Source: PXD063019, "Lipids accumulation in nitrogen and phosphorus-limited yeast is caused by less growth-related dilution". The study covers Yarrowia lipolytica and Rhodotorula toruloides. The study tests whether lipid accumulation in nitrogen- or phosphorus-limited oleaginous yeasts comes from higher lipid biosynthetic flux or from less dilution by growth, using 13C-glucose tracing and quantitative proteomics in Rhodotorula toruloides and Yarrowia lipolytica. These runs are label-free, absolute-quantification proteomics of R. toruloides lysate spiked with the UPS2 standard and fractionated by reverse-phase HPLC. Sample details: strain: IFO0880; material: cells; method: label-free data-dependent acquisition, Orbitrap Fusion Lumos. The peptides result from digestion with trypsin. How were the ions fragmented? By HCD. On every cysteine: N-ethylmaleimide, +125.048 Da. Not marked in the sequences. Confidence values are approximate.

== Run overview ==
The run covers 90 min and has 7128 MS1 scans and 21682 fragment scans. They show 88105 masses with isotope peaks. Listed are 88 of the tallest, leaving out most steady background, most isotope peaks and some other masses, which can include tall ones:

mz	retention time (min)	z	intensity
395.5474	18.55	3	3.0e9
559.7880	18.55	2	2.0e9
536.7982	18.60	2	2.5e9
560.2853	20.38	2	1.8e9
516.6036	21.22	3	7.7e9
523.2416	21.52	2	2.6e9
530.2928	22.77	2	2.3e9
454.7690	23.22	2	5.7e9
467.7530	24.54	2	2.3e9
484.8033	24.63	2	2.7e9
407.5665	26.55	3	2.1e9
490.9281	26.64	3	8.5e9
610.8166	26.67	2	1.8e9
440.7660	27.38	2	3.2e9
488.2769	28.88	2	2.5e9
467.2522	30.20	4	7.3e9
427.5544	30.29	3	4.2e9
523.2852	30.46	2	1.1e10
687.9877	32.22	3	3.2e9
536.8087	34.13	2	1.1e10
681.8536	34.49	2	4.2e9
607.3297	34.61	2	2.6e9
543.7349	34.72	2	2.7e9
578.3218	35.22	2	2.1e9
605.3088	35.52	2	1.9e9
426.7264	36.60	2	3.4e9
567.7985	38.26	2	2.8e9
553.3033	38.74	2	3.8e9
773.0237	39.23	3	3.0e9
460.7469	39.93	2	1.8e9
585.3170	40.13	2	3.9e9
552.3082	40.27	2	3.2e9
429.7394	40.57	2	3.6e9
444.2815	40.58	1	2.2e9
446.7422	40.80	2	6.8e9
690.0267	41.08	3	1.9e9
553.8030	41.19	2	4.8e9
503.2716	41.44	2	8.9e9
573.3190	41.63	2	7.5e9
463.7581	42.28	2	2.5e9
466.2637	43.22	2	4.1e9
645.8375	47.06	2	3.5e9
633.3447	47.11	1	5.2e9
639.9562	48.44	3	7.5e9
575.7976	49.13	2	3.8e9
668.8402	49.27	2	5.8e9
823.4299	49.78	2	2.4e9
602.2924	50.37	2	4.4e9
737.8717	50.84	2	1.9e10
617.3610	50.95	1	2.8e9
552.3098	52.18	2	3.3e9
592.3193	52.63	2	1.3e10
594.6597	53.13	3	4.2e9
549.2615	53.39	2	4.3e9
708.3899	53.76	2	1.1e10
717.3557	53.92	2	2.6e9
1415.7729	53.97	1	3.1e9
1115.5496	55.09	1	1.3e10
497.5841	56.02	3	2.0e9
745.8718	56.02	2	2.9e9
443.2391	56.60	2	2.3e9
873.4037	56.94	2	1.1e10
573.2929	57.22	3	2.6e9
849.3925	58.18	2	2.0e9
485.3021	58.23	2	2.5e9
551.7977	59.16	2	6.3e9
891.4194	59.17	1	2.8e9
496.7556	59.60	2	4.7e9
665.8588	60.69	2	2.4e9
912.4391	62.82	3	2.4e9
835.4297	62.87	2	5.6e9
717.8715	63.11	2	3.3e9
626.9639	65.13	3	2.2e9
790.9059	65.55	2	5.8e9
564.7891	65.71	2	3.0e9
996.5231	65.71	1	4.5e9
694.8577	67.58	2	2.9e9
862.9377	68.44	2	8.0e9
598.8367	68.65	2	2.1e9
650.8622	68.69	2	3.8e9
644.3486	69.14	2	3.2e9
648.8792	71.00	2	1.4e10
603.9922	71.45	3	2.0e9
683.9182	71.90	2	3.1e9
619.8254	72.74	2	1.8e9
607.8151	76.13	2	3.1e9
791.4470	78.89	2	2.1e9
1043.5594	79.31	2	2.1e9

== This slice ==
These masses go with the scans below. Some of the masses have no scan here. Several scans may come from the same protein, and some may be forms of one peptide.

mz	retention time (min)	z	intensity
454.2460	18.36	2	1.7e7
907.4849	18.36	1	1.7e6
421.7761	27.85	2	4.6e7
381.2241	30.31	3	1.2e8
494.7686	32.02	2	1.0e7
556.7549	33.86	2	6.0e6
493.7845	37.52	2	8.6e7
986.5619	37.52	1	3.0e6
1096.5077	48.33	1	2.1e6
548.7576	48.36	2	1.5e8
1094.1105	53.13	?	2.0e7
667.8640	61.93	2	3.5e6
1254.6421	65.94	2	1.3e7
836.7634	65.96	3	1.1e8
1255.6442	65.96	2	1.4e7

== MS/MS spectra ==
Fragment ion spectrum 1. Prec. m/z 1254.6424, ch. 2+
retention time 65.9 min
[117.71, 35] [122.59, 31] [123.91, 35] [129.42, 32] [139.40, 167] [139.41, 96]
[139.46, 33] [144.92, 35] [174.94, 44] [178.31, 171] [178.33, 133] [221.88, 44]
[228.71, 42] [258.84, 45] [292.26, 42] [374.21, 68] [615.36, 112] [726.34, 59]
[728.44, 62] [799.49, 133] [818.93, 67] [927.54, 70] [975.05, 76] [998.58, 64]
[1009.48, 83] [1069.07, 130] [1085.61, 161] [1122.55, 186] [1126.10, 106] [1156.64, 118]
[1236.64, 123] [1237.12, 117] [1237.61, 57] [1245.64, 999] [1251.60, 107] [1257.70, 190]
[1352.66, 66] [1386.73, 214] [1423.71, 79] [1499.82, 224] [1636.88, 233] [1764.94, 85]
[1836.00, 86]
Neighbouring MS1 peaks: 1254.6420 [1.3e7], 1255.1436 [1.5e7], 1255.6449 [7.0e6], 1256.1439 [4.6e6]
Best match: EQNSTLAQHLETASAQAIQLQAR
Assignment confidence: 99%
Protein: BY PROTMAP: gi|472585579|gb|EMS23130.1| nucleoprotein TPR [Rhodosporidium toruloides NP11] gi|647400737|emb|CDR46462.1| RHTO0S12e04720g1_1 [Rhodosporidium toruloides] (FGENESH: predicted gene_14.70, A0A0K3CLX6)
Peaks accounted for:
- 1245.64: precursor-H2O^2
- 1636.88: y15
- 1499.82: y14
- 1386.73: y13
- 1257.70: y12
- 1122.55: b10
- 1085.61: y10
- 799.49: y7
- 1069.07: y20^2
- 1156.64: y11
- 615.36: y5
- 1251.60: b11
- 1126.10: y21^2
- 1836.00: y17
- 1764.94: y16
- 1009.48: b9
- 975.05: y18^2
- 927.54: y8
- 374.21: y3
- 818.93: y15^2
- 1352.66: b12
- 998.58: y9
- 728.44: y6
- 726.34: b7-H2O

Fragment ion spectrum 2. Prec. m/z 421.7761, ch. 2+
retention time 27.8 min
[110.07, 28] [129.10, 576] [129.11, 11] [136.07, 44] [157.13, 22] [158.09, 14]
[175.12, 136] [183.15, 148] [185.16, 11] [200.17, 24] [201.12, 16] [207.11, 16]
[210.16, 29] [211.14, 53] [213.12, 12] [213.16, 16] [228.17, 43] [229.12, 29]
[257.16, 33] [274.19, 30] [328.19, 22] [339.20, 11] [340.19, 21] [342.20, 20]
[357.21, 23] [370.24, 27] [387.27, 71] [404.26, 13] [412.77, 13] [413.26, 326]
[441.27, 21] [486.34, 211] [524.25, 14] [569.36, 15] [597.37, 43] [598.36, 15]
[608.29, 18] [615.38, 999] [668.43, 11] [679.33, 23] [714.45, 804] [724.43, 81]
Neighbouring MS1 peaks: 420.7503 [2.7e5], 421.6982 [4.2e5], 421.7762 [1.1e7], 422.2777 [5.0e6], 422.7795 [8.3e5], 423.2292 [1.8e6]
Best match: KVEVLVR
Assignment confidence: 99%
Protein: BY PROTMAP: gi|472583649|gb|EMS21273.1| stress-induced-phosphoprotein 1 [Rhodosporidium toruloides NP11] gi|647403308|emb|CDR49450.1| RHTO0S26e02036g1_1 [Rhodosporidium toruloides] (FGENESH: predicted gene_4.209, A0A0K3CDB1)
Peaks accounted for:
- 615.38: y5
- 714.45: y6
- 413.26: precursor-NH3^2
- 486.34: y4
- 175.12: y1
- 387.27: y3
- 211.14: b2-NH3
- 228.17: b2
- 597.37: y5-H2O
- 257.16: y2-NH3
- 274.19: y2
- 229.12: VE internal
- 210.16: b2-H2O
- 370.24: y3-NH3
- 200.17: a2
- 357.21: b3
- 328.19: VEV internal
- 340.19: b3-NH3
- 441.27: VEVL internal
- 342.20: EVL internal
- 213.16: VL internal
- 201.12: VE-CO internal
- 598.36: y5-NH3
- 569.36: b5
- 158.09: y1-NH3
- 412.77: precursor-H2O^2
- 339.20: b3-H2O
- 668.43: b6
- 129.11: imm. R
- 185.16: VL-CO internal

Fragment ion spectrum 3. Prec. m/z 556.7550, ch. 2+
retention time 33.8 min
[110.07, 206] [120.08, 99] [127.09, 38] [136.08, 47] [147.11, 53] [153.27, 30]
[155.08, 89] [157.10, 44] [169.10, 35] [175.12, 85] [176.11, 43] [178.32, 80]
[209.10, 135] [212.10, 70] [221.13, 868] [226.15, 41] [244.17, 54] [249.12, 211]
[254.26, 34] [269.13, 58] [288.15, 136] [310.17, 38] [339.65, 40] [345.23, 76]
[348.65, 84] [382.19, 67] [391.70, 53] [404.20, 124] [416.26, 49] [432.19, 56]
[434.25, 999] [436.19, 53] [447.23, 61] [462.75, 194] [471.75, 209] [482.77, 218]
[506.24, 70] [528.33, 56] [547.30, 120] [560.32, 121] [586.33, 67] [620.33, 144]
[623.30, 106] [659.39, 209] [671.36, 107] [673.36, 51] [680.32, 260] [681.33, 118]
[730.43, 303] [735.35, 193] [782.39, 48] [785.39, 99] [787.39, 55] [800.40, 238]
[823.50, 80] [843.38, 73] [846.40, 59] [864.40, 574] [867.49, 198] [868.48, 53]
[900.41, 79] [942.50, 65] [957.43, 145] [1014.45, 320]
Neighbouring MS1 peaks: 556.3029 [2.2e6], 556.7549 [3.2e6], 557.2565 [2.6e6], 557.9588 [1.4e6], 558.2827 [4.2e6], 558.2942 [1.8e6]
Best match: TFEDGM[Oxidation]AGLR
Assignment confidence: 99%
Protein: BY PROTMAP: gi|472585579|gb|EMS23130.1| nucleoprotein TPR [Rhodosporidium toruloides NP11] gi|647400737|emb|CDR46462.1| RHTO0S12e04720g1_1 [Rhodosporidium toruloides] (FGENESH: predicted gene_14.70, A0A0K3CLX6)
Peaks accounted for:
- 221.13: a2
- 864.40: y8
- 800.40: y8-CH4SO
- 249.12: b2
- 735.35: y7
- 620.33: y6
- 671.36: y7-CH4SO
- 120.08: imm. F
- 175.12: y1
- 345.23: y3
- 506.24: y9^2
- 846.40: y8-H2O
- 416.26: y4

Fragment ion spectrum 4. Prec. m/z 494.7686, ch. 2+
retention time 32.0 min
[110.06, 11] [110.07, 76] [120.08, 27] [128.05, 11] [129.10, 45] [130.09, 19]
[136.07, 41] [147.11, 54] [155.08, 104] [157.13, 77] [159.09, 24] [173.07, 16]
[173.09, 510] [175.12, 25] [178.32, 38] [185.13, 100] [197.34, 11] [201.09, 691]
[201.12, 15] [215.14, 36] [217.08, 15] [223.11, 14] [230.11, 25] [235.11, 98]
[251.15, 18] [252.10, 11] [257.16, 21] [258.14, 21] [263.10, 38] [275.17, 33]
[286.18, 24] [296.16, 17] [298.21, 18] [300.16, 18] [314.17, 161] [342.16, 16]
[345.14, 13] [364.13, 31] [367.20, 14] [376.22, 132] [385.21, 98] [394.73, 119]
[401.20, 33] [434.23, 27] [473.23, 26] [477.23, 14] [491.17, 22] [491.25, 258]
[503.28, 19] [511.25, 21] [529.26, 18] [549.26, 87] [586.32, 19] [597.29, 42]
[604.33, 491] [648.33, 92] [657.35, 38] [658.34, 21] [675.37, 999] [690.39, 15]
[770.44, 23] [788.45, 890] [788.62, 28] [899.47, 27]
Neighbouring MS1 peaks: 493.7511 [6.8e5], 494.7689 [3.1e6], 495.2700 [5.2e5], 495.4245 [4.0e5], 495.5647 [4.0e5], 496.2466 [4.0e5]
Best match: AEIAIDTQK
Assignment confidence: 99%
Protein: BY PROTMAP: gi|472585579|gb|EMS23130.1| nucleoprotein TPR [Rhodosporidium toruloides NP11] gi|647400737|emb|CDR46462.1| RHTO0S12e04720g1_1 [Rhodosporidium toruloides] (FGENESH: predicted gene_14.70, A0A0K3CLX6)
Peaks accounted for:
- 675.37: y6
- 788.45: y7
- 201.09: b2
- 173.09: a2
- 604.33: y5
- 491.25: y4
- 314.17: b3
- 376.22: y3
- 394.73: y7^2
- 185.13: IA internal
- 385.21: b4
- 157.13: IA-CO internal
- 147.11: y1
- 129.10: y1-H2O
- 657.35: y6-H2O
- 275.17: y2
- 401.20: AIDT internal
- 899.47: y8-H2O
- 473.23: y4-H2O
- 230.11: TQ internal
- 286.18: a3
- 770.44: y7-H2O
- 658.34: y6-NH3
- 257.16: y2-H2O
- 258.14: y2-NH3
- 586.32: y5-H2O
- 130.09: y1-NH3
- 300.16: AID internal
- 298.21: IAI internal
- 296.16: b3-H2O
- 217.08: DT internal
- 345.14: DTQ internal

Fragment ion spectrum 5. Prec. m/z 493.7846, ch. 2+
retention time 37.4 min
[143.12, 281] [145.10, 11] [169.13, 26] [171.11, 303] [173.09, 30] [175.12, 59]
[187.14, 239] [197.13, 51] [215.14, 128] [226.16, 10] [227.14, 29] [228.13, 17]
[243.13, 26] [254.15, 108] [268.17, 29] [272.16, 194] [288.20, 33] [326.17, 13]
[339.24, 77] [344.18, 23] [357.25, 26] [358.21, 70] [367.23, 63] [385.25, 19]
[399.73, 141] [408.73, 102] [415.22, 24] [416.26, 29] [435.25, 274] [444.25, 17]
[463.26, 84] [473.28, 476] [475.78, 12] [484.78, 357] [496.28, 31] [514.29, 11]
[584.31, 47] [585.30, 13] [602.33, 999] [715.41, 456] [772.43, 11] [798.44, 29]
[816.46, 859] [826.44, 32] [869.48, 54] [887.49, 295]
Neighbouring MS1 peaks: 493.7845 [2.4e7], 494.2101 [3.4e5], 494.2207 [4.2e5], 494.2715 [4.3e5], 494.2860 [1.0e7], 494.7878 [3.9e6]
Best match: VATLEGQLR
Assignment confidence: 99%
Protein: BY PROTMAP: gi|472585579|gb|EMS23130.1| nucleoprotein TPR [Rhodosporidium toruloides NP11] gi|647400737|emb|CDR46462.1| RHTO0S12e04720g1_1 [Rhodosporidium toruloides] (FGENESH: predicted gene_14.70, A0A0K3CLX6)
Peaks accounted for:
- 602.33: y5
- 816.46: y7
- 473.28: y4
- 715.41: y6
- 484.78: precursor-H2O^2
- 171.11: b2
- 887.49: y8
- 143.12: a2
- 435.25: y8-H2O^2
- 187.14: TL-CO internal
- 272.16: b3
- 399.73: y7-H2O^2
- 215.14: TL internal
- 254.15: b3-H2O
- 408.73: y7^2
- 358.21: y6^2
- 367.23: b4-H2O
- 175.12: y1
- 869.48: y8-H2O
- 197.13: TL-H2O internal
- 584.31: y5-H2O
- 288.20: y2
- 496.28: b5-H2O
- 173.09: AT internal
- 416.26: y3
- 798.44: y7-H2O
- 357.25: a4
- 243.13: LE internal
- 415.22: ATLE internal
- 344.18: TLE internal
- 385.25: b4
- 444.25: y8^2
- 585.30: y5-NH3
- 326.17: TLE-H2O internal
- 145.10: AT-CO internal
- 514.29: b5

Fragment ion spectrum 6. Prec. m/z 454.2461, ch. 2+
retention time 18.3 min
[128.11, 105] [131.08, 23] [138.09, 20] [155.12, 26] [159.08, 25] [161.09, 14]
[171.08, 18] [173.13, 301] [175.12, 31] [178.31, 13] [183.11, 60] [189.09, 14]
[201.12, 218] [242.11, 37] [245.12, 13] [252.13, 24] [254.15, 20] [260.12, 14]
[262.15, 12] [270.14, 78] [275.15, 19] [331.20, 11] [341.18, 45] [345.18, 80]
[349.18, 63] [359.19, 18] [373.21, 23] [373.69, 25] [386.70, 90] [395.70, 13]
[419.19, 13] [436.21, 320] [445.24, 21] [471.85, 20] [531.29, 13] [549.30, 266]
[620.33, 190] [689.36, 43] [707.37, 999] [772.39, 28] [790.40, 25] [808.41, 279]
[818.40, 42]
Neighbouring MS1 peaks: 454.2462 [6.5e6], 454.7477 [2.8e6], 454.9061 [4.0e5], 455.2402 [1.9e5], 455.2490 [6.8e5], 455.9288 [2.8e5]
Best match: VTSALSSSR
Assignment confidence: 99%
Protein: BY PROTMAP: gi|472583649|gb|EMS21273.1| stress-induced-phosphoprotein 1 [Rhodosporidium toruloides NP11] gi|647403308|emb|CDR49450.1| RHTO0S26e02036g1_1 [Rhodosporidium toruloides] (FGENESH: predicted gene_4.209, A0A0K3CDB1)
Peaks accounted for:
- 707.37: y7
- 436.21: y4
- 173.13: a2
- 808.41: y8
- 549.30: y5
- 201.12: b2
- 620.33: y6
- 345.18: y7-H2O^2
- 270.14: b3-H2O
- 349.18: y3
- 183.11: b2-H2O
- 341.18: b4-H2O
- 689.36: y7-H2O
- 242.11: TSA-H2O internal
- 175.12: y1
- 159.08: SA internal
- 790.40: y8-H2O
- 131.08: SA-CO internal
- 373.21: TSAL internal
- 445.24: precursor-H2O^2
- 275.15: y5^2
- 359.19: b4
- 171.08: TS-H2O internal
- 189.09: TS internal
- 260.12: TSA internal
- 161.09: TS-CO internal
- 419.19: y4-NH3
- 531.29: y5-H2O
- 395.70: y8-H2O^2
- 245.12: y2-NH3
- 262.15: y2
- 331.20: a4

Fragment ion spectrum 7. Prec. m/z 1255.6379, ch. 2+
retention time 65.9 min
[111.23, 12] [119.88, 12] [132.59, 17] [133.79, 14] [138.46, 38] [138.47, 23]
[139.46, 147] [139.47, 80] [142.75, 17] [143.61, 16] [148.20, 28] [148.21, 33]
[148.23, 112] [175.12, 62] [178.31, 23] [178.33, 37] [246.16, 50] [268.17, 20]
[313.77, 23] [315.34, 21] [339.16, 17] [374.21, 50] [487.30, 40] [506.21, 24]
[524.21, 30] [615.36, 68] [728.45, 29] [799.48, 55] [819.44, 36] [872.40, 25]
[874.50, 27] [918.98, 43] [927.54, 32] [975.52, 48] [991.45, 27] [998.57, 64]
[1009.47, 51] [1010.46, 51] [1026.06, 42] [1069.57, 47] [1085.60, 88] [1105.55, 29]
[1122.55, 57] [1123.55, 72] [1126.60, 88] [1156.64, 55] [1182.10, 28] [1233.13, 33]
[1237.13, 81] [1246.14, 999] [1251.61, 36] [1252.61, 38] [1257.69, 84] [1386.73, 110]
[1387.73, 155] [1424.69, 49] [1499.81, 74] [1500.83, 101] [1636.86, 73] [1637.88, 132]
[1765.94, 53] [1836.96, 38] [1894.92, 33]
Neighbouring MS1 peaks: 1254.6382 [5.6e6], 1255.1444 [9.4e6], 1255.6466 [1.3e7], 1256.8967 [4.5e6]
Best match: EQNSTLAQ[Deamidated]HLETASAQAIQLQAR selected as M+1
Assignment confidence: 90%
Protein: BY PROTMAP: gi|472585579|gb|EMS23130.1| nucleoprotein TPR [Rhodosporidium toruloides NP11] gi|647400737|emb|CDR46462.1| RHTO0S12e04720g1_1 [Rhodosporidium toruloides] (FGENESH: predicted gene_14.70, A0A0K3CLX6)
Peaks accounted for:
- 1246.14: precursor-H2O^2
- 1387.73: y13+i
- 1386.73: y13
- 1500.83: y14+i
- 1085.60: y10
- 1126.60: y21^2
- 1257.69: y12
- 1499.81: y14
- 1636.86: y15
- 1123.55: b10
- 615.36: y5
- 998.57: y9
- 175.12: y1
- 1156.64: y11
- 799.48: y7
- 1765.94: y16
- 1010.46: b9
- 374.21: y3
- 246.16: y2
- 1424.69: b13
- 975.52: y18^2
- 1069.57: y20^2
- 918.98: y17^2
- 1026.06: y19^2
- 487.30: y4
- 1836.96: y17
- 1894.92: b18
- 927.54: y8
- 1105.55: b10-H2O
- 728.45: y6
- 1182.10: y22-NH3^2

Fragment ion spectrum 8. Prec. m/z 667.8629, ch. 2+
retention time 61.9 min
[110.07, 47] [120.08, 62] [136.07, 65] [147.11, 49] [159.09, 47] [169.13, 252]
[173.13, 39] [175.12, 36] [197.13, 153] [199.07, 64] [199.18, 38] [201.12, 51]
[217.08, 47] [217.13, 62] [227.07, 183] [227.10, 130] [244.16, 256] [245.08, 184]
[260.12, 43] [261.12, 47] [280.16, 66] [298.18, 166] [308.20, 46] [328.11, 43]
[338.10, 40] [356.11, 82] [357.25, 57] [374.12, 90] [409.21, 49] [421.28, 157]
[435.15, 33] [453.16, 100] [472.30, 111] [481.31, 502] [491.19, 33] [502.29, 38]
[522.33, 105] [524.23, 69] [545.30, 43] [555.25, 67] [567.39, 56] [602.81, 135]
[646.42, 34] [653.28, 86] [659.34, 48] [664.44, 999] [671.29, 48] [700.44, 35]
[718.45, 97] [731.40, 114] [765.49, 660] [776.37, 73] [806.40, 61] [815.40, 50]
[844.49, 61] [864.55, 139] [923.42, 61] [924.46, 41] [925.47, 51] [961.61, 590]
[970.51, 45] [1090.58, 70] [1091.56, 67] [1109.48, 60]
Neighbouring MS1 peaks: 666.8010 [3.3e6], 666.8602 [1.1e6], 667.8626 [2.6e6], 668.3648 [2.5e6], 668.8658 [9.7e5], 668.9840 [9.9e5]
Best match: EDEPVTPPLLPK
Assignment confidence: 99%
Protein: BY PROTMAP: gi|472581655|gb|EMS19378.1| Frequency clock protein [Rhodosporidium toruloides NP11] gi|647398382|emb|CDR42241.1| RHTO0S06e11408g1_1 [Rhodosporidium toruloides] (FGENESH: predicted gene_3.638, A0A0K3CGP7)
Peaks accounted for:
- 664.44: y6
- 765.49: y7
- 961.61: y9
- 481.31: y9^2
- 244.16: y2
- 169.13: PV-CO internal
- 245.08: b2
- 227.07: b2-H2O
- 298.18: PVT internal
- 421.28: PPLL internal
- 197.13: PV internal
- 864.55: y8
- 227.10: EP internal
- 472.30: y9-H2O^2
- 453.16: b4-H2O
- 374.12: b3
- 653.28: b6-H2O
- 356.11: b3-H2O
- 1091.56: b10
- 280.16: PVT-H2O internal
- 357.25: y3
- 567.39: y5
- 201.12: VT internal
- 147.11: y1
- 671.29: b6
- 217.08: a2
- 308.20: PPL internal
- 173.13: VT-CO internal

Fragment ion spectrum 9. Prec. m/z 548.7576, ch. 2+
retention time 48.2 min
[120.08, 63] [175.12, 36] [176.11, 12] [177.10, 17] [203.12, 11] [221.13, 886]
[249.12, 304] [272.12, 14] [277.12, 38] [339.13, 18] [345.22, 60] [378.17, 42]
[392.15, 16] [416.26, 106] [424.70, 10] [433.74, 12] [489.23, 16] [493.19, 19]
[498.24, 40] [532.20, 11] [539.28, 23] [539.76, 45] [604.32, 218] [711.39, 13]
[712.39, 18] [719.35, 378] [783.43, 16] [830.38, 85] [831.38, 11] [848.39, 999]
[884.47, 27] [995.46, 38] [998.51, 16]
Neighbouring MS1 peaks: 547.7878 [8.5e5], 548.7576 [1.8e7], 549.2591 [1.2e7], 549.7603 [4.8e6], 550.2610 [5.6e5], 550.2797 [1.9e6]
Relative to scan 3, the neutral mass is about 15.99 Da lighter. Shared peaks include that scan's b2, y1, y3 and y4. Shifted by that mass, divided by the ion's charge: that scan's y6 to 604.32, y7 to 719.35, y8 to 848.39, y9^2 to 498.24.
Best match: TFEDGMAGLR
Assignment confidence: 99%
Protein: BY PROTMAP: gi|472585579|gb|EMS23130.1| nucleoprotein TPR [Rhodosporidium toruloides NP11] gi|647400737|emb|CDR46462.1| RHTO0S12e04720g1_1 [Rhodosporidium toruloides] (FGENESH: predicted gene_14.70, A0A0K3CLX6)
Peaks accounted for:
- 848.39: y8
- 221.13: a2
- 719.35: y7
- 249.12: b2
- 604.32: y6
- 416.26: y4
- 830.38: y8-H2O
- 120.08: imm. F
- 345.22: y3
- 378.17: b3
- 498.24: y9^2
- 277.12: FE internal
- 995.46: y9
- 175.12: y1
- 493.19: b4
- 392.15: FED internal
- 489.23: y9-H2O^2
- 532.20: b5-H2O
- 424.70: y8^2

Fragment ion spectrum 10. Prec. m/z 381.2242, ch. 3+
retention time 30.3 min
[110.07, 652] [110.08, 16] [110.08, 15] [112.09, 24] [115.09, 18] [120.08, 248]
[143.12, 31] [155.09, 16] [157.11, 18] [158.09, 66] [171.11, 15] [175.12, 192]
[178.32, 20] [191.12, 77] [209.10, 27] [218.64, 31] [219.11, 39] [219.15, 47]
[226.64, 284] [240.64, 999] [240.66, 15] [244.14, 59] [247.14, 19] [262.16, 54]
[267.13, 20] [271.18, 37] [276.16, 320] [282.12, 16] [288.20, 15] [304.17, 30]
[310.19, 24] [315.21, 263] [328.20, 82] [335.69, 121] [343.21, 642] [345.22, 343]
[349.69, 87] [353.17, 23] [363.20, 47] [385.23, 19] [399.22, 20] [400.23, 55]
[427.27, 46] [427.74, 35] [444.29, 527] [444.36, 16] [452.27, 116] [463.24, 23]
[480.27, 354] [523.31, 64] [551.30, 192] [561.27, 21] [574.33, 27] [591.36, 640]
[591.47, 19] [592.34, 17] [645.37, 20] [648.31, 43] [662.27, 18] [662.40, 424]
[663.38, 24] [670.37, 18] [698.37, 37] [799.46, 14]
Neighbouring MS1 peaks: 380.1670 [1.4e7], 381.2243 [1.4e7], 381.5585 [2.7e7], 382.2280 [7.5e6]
Best match: RSVHAFVGLR
Assignment confidence: 99%
Protein: BY PROTMAP: gi|342321151|gb|EGU13086.1| Kelch repeat protein [Rhodotorula glutinis ATCC 204091] (FGENESH: predicted gene_12.264, A0A0K3CMN8)
Peaks accounted for:
- 240.64: b4^2
- 110.07: imm. H
- 343.21: b3
- 591.36: y5
- 444.29: y4
- 662.40: y6
- 480.27: b4
- 345.22: y3
- 276.16: b5^2
- 315.21: a3
- 120.08: imm. F
- 175.12: y1
- 551.30: b5
- 452.27: a4
- 349.69: b6^2
- 328.20: y3-NH3
- 191.12: AF-CO internal
- 158.09: y1-NH3
- 523.31: a5
- 244.14: b2
- 400.23: y7^2
- 219.15: FV-CO internal
- 427.27: y4-NH3
- 219.11: AF internal
- 698.37: b6
- 271.18: y2-NH3
- 427.74: b8^2
- 143.12: GL-CO internal
- 304.17: FVG internal
- 574.33: y5-NH3
- 209.10: HA internal
- 112.09: imm. R-NH3
- 463.24: b4-NH3
- 645.37: y6-NH3
- 399.22: b7^2
- 247.14: FV internal
- 670.37: a6
- 157.11: y1-H2O
- 288.20: y2
- 171.11: GL internal
- 799.46: y7

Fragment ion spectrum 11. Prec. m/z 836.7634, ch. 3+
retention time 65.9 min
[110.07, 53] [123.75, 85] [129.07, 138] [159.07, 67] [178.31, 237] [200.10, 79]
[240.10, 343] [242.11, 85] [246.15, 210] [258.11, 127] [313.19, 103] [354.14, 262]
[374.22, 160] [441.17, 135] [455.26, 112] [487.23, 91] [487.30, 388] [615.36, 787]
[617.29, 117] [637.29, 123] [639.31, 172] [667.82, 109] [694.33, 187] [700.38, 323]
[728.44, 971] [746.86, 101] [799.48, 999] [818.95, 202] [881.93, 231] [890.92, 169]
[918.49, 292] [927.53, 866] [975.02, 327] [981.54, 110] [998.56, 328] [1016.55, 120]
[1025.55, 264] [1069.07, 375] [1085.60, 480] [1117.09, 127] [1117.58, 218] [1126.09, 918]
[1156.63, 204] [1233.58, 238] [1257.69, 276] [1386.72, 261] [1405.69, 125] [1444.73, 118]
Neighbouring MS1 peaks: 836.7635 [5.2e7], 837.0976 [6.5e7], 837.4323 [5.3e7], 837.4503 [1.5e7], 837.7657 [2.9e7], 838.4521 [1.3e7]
The same neutral mass as scan 1, at another charge and at about the same time. The peaks in common include that scan's y9, y10, y11, y12, y13, y15^2, y20^2 and y21^2.
Best match: EQNSTLAQHLETASAQAIQLQAR
Assignment confidence: 99%
Protein: BY PROTMAP: gi|472585579|gb|EMS23130.1| nucleoprotein TPR [Rhodosporidium toruloides NP11] gi|647400737|emb|CDR46462.1| RHTO0S12e04720g1_1 [Rhodosporidium toruloides] (FGENESH: predicted gene_14.70, A0A0K3CLX6)
Peaks accounted for:
- 799.48: y7
- 728.44: y6
- 1126.09: y21^2
- 927.53: y8
- 615.36: y5
- 1085.60: y10
- 487.30: y4
- 1069.07: y20^2
- 240.10: b2-H2O
- 998.56: y9
- 975.02: y18^2
- 918.49: y17^2
- 1257.69: y12
- 1025.55: y19^2
- 354.14: b3-H2O
- 1386.72: y13
- 1233.58: b11-H2O
- 881.93: b17-H2O^2
- 1117.58: y21-NH3^2
- 246.15: y2
- 1156.63: y11
- 818.95: y15^2
- 890.92: b17^2
- 374.22: y3
- 441.17: b4-H2O
- 258.11: b2
- 1117.09: y21-H2O^2
- 1405.69: b13-H2O
- 1016.55: y19-H2O^2
- 617.29: b11-H2O^2
- 981.54: y9-NH3
- 667.82: b12-H2O^2
- 746.86: b14-H2O^2
- 200.10: AQ internal
- 159.07: AS internal
- 110.07: imm. H

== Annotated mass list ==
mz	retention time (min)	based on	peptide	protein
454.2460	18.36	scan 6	VTSALSSSR	BY PROTMAP: gi|472583649|gb|EMS21273.1| stress-induced-phosphoprotein 1 [Rhodosporidium toruloides NP11] gi|647403308|emb|CDR49450.1| RHTO0S26e02036g1_1 [Rhodosporidium toruloides] (A0A0K3CDB1)
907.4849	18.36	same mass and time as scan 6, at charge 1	VTSALSSSR	BY PROTMAP: gi|472583649|gb|EMS21273.1| stress-induced-phosphoprotein 1 [Rhodosporidium toruloides NP11] gi|647403308|emb|CDR49450.1| RHTO0S26e02036g1_1 [Rhodosporidium toruloides] (A0A0K3CDB1)
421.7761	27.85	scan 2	KVEVLVR	BY PROTMAP: gi|472583649|gb|EMS21273.1| stress-induced-phosphoprotein 1 [Rhodosporidium toruloides NP11] gi|647403308|emb|CDR49450.1| RHTO0S26e02036g1_1 [Rhodosporidium toruloides] (A0A0K3CDB1)
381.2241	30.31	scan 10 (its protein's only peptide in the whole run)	RSVHAFVGLR	BY PROTMAP: gi|342321151|gb|EGU13086.1| Kelch repeat protein [Rhodotorula glutinis ATCC 204091] (A0A0K3CMN8) (rests on one peptide)
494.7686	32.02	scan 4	AEIAIDTQK	BY PROTMAP: gi|472585579|gb|EMS23130.1| nucleoprotein TPR [Rhodosporidium toruloides NP11] gi|647400737|emb|CDR46462.1| RHTO0S12e04720g1_1 [Rhodosporidium toruloides] (A0A0K3CLX6)
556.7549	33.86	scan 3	TFEDGM[Oxidation]AGLR	BY PROTMAP: gi|472585579|gb|EMS23130.1| nucleoprotein TPR [Rhodosporidium toruloides NP11] gi|647400737|emb|CDR46462.1| RHTO0S12e04720g1_1 [Rhodosporidium toruloides] (A0A0K3CLX6)
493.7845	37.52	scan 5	VATLEGQLR	BY PROTMAP: gi|472585579|gb|EMS23130.1| nucleoprotein TPR [Rhodosporidium toruloides NP11] gi|647400737|emb|CDR46462.1| RHTO0S12e04720g1_1 [Rhodosporidium toruloides] (A0A0K3CLX6)
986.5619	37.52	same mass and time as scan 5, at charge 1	VATLEGQLR	BY PROTMAP: gi|472585579|gb|EMS23130.1| nucleoprotein TPR [Rhodosporidium toruloides NP11] gi|647400737|emb|CDR46462.1| RHTO0S12e04720g1_1 [Rhodosporidium toruloides] (A0A0K3CLX6)
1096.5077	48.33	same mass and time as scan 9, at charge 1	TFEDGMAGLR	BY PROTMAP: gi|472585579|gb|EMS23130.1| nucleoprotein TPR [Rhodosporidium toruloides NP11] gi|647400737|emb|CDR46462.1| RHTO0S12e04720g1_1 [Rhodosporidium toruloides] (A0A0K3CLX6)
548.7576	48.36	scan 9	TFEDGMAGLR	BY PROTMAP: gi|472585579|gb|EMS23130.1| nucleoprotein TPR [Rhodosporidium toruloides NP11] gi|647400737|emb|CDR46462.1| RHTO0S12e04720g1_1 [Rhodosporidium toruloides] (A0A0K3CLX6)
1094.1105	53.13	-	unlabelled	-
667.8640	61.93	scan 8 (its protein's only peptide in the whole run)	EDEPVTPPLLPK	BY PROTMAP: gi|472581655|gb|EMS19378.1| Frequency clock protein [Rhodosporidium toruloides NP11] gi|647398382|emb|CDR42241.1| RHTO0S06e11408g1_1 [Rhodosporidium toruloides] (A0A0K3CGP7) (rests on one peptide)
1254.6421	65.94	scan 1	EQNSTLAQHLETASAQAIQLQAR	BY PROTMAP: gi|472585579|gb|EMS23130.1| nucleoprotein TPR [Rhodosporidium toruloides NP11] gi|647400737|emb|CDR46462.1| RHTO0S12e04720g1_1 [Rhodosporidium toruloides] (A0A0K3CLX6)
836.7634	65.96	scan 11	EQNSTLAQHLETASAQAIQLQAR	BY PROTMAP: gi|472585579|gb|EMS23130.1| nucleoprotein TPR [Rhodosporidium toruloides NP11] gi|647400737|emb|CDR46462.1| RHTO0S12e04720g1_1 [Rhodosporidium toruloides] (A0A0K3CLX6)
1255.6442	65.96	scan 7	EQNSTLAQ[Deamidated]HLETASAQAIQLQAR selected as M+1	BY PROTMAP: gi|472585579|gb|EMS23130.1| nucleoprotein TPR [Rhodosporidium toruloides NP11] gi|647400737|emb|CDR46462.1| RHTO0S12e04720g1_1 [Rhodosporidium toruloides] (A0A0K3CLX6)

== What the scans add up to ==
- Scans 1, 3, 4, 5, 7, 9 and 11: 4 peptides of BY PROTMAP: gi|472585579|gb|EMS23130.1| nucleoprotein TPR [Rhodosporidium toruloides NP11] gi|647400737|emb|CDR46462.1| RHTO0S12e04720g1_1 [Rhodosporidium toruloides] (FGENESH: predicted gene_14.70, A0A0K3CLX6). These scans cover residues 654-662, 1017-1026, 1129-1151 and 1277-1285 of its 1950 residues.
- Scans 2 and 6: 2 peptides of BY PROTMAP: gi|472583649|gb|EMS21273.1| stress-induced-phosphoprotein 1 [Rhodosporidium toruloides NP11] gi|647403308|emb|CDR49450.1| RHTO0S26e02036g1_1 [Rhodosporidium toruloides] (FGENESH: predicted gene_4.209, A0A0K3CDB1). These scans cover residues 258-266 and 320-326 of its 335 residues.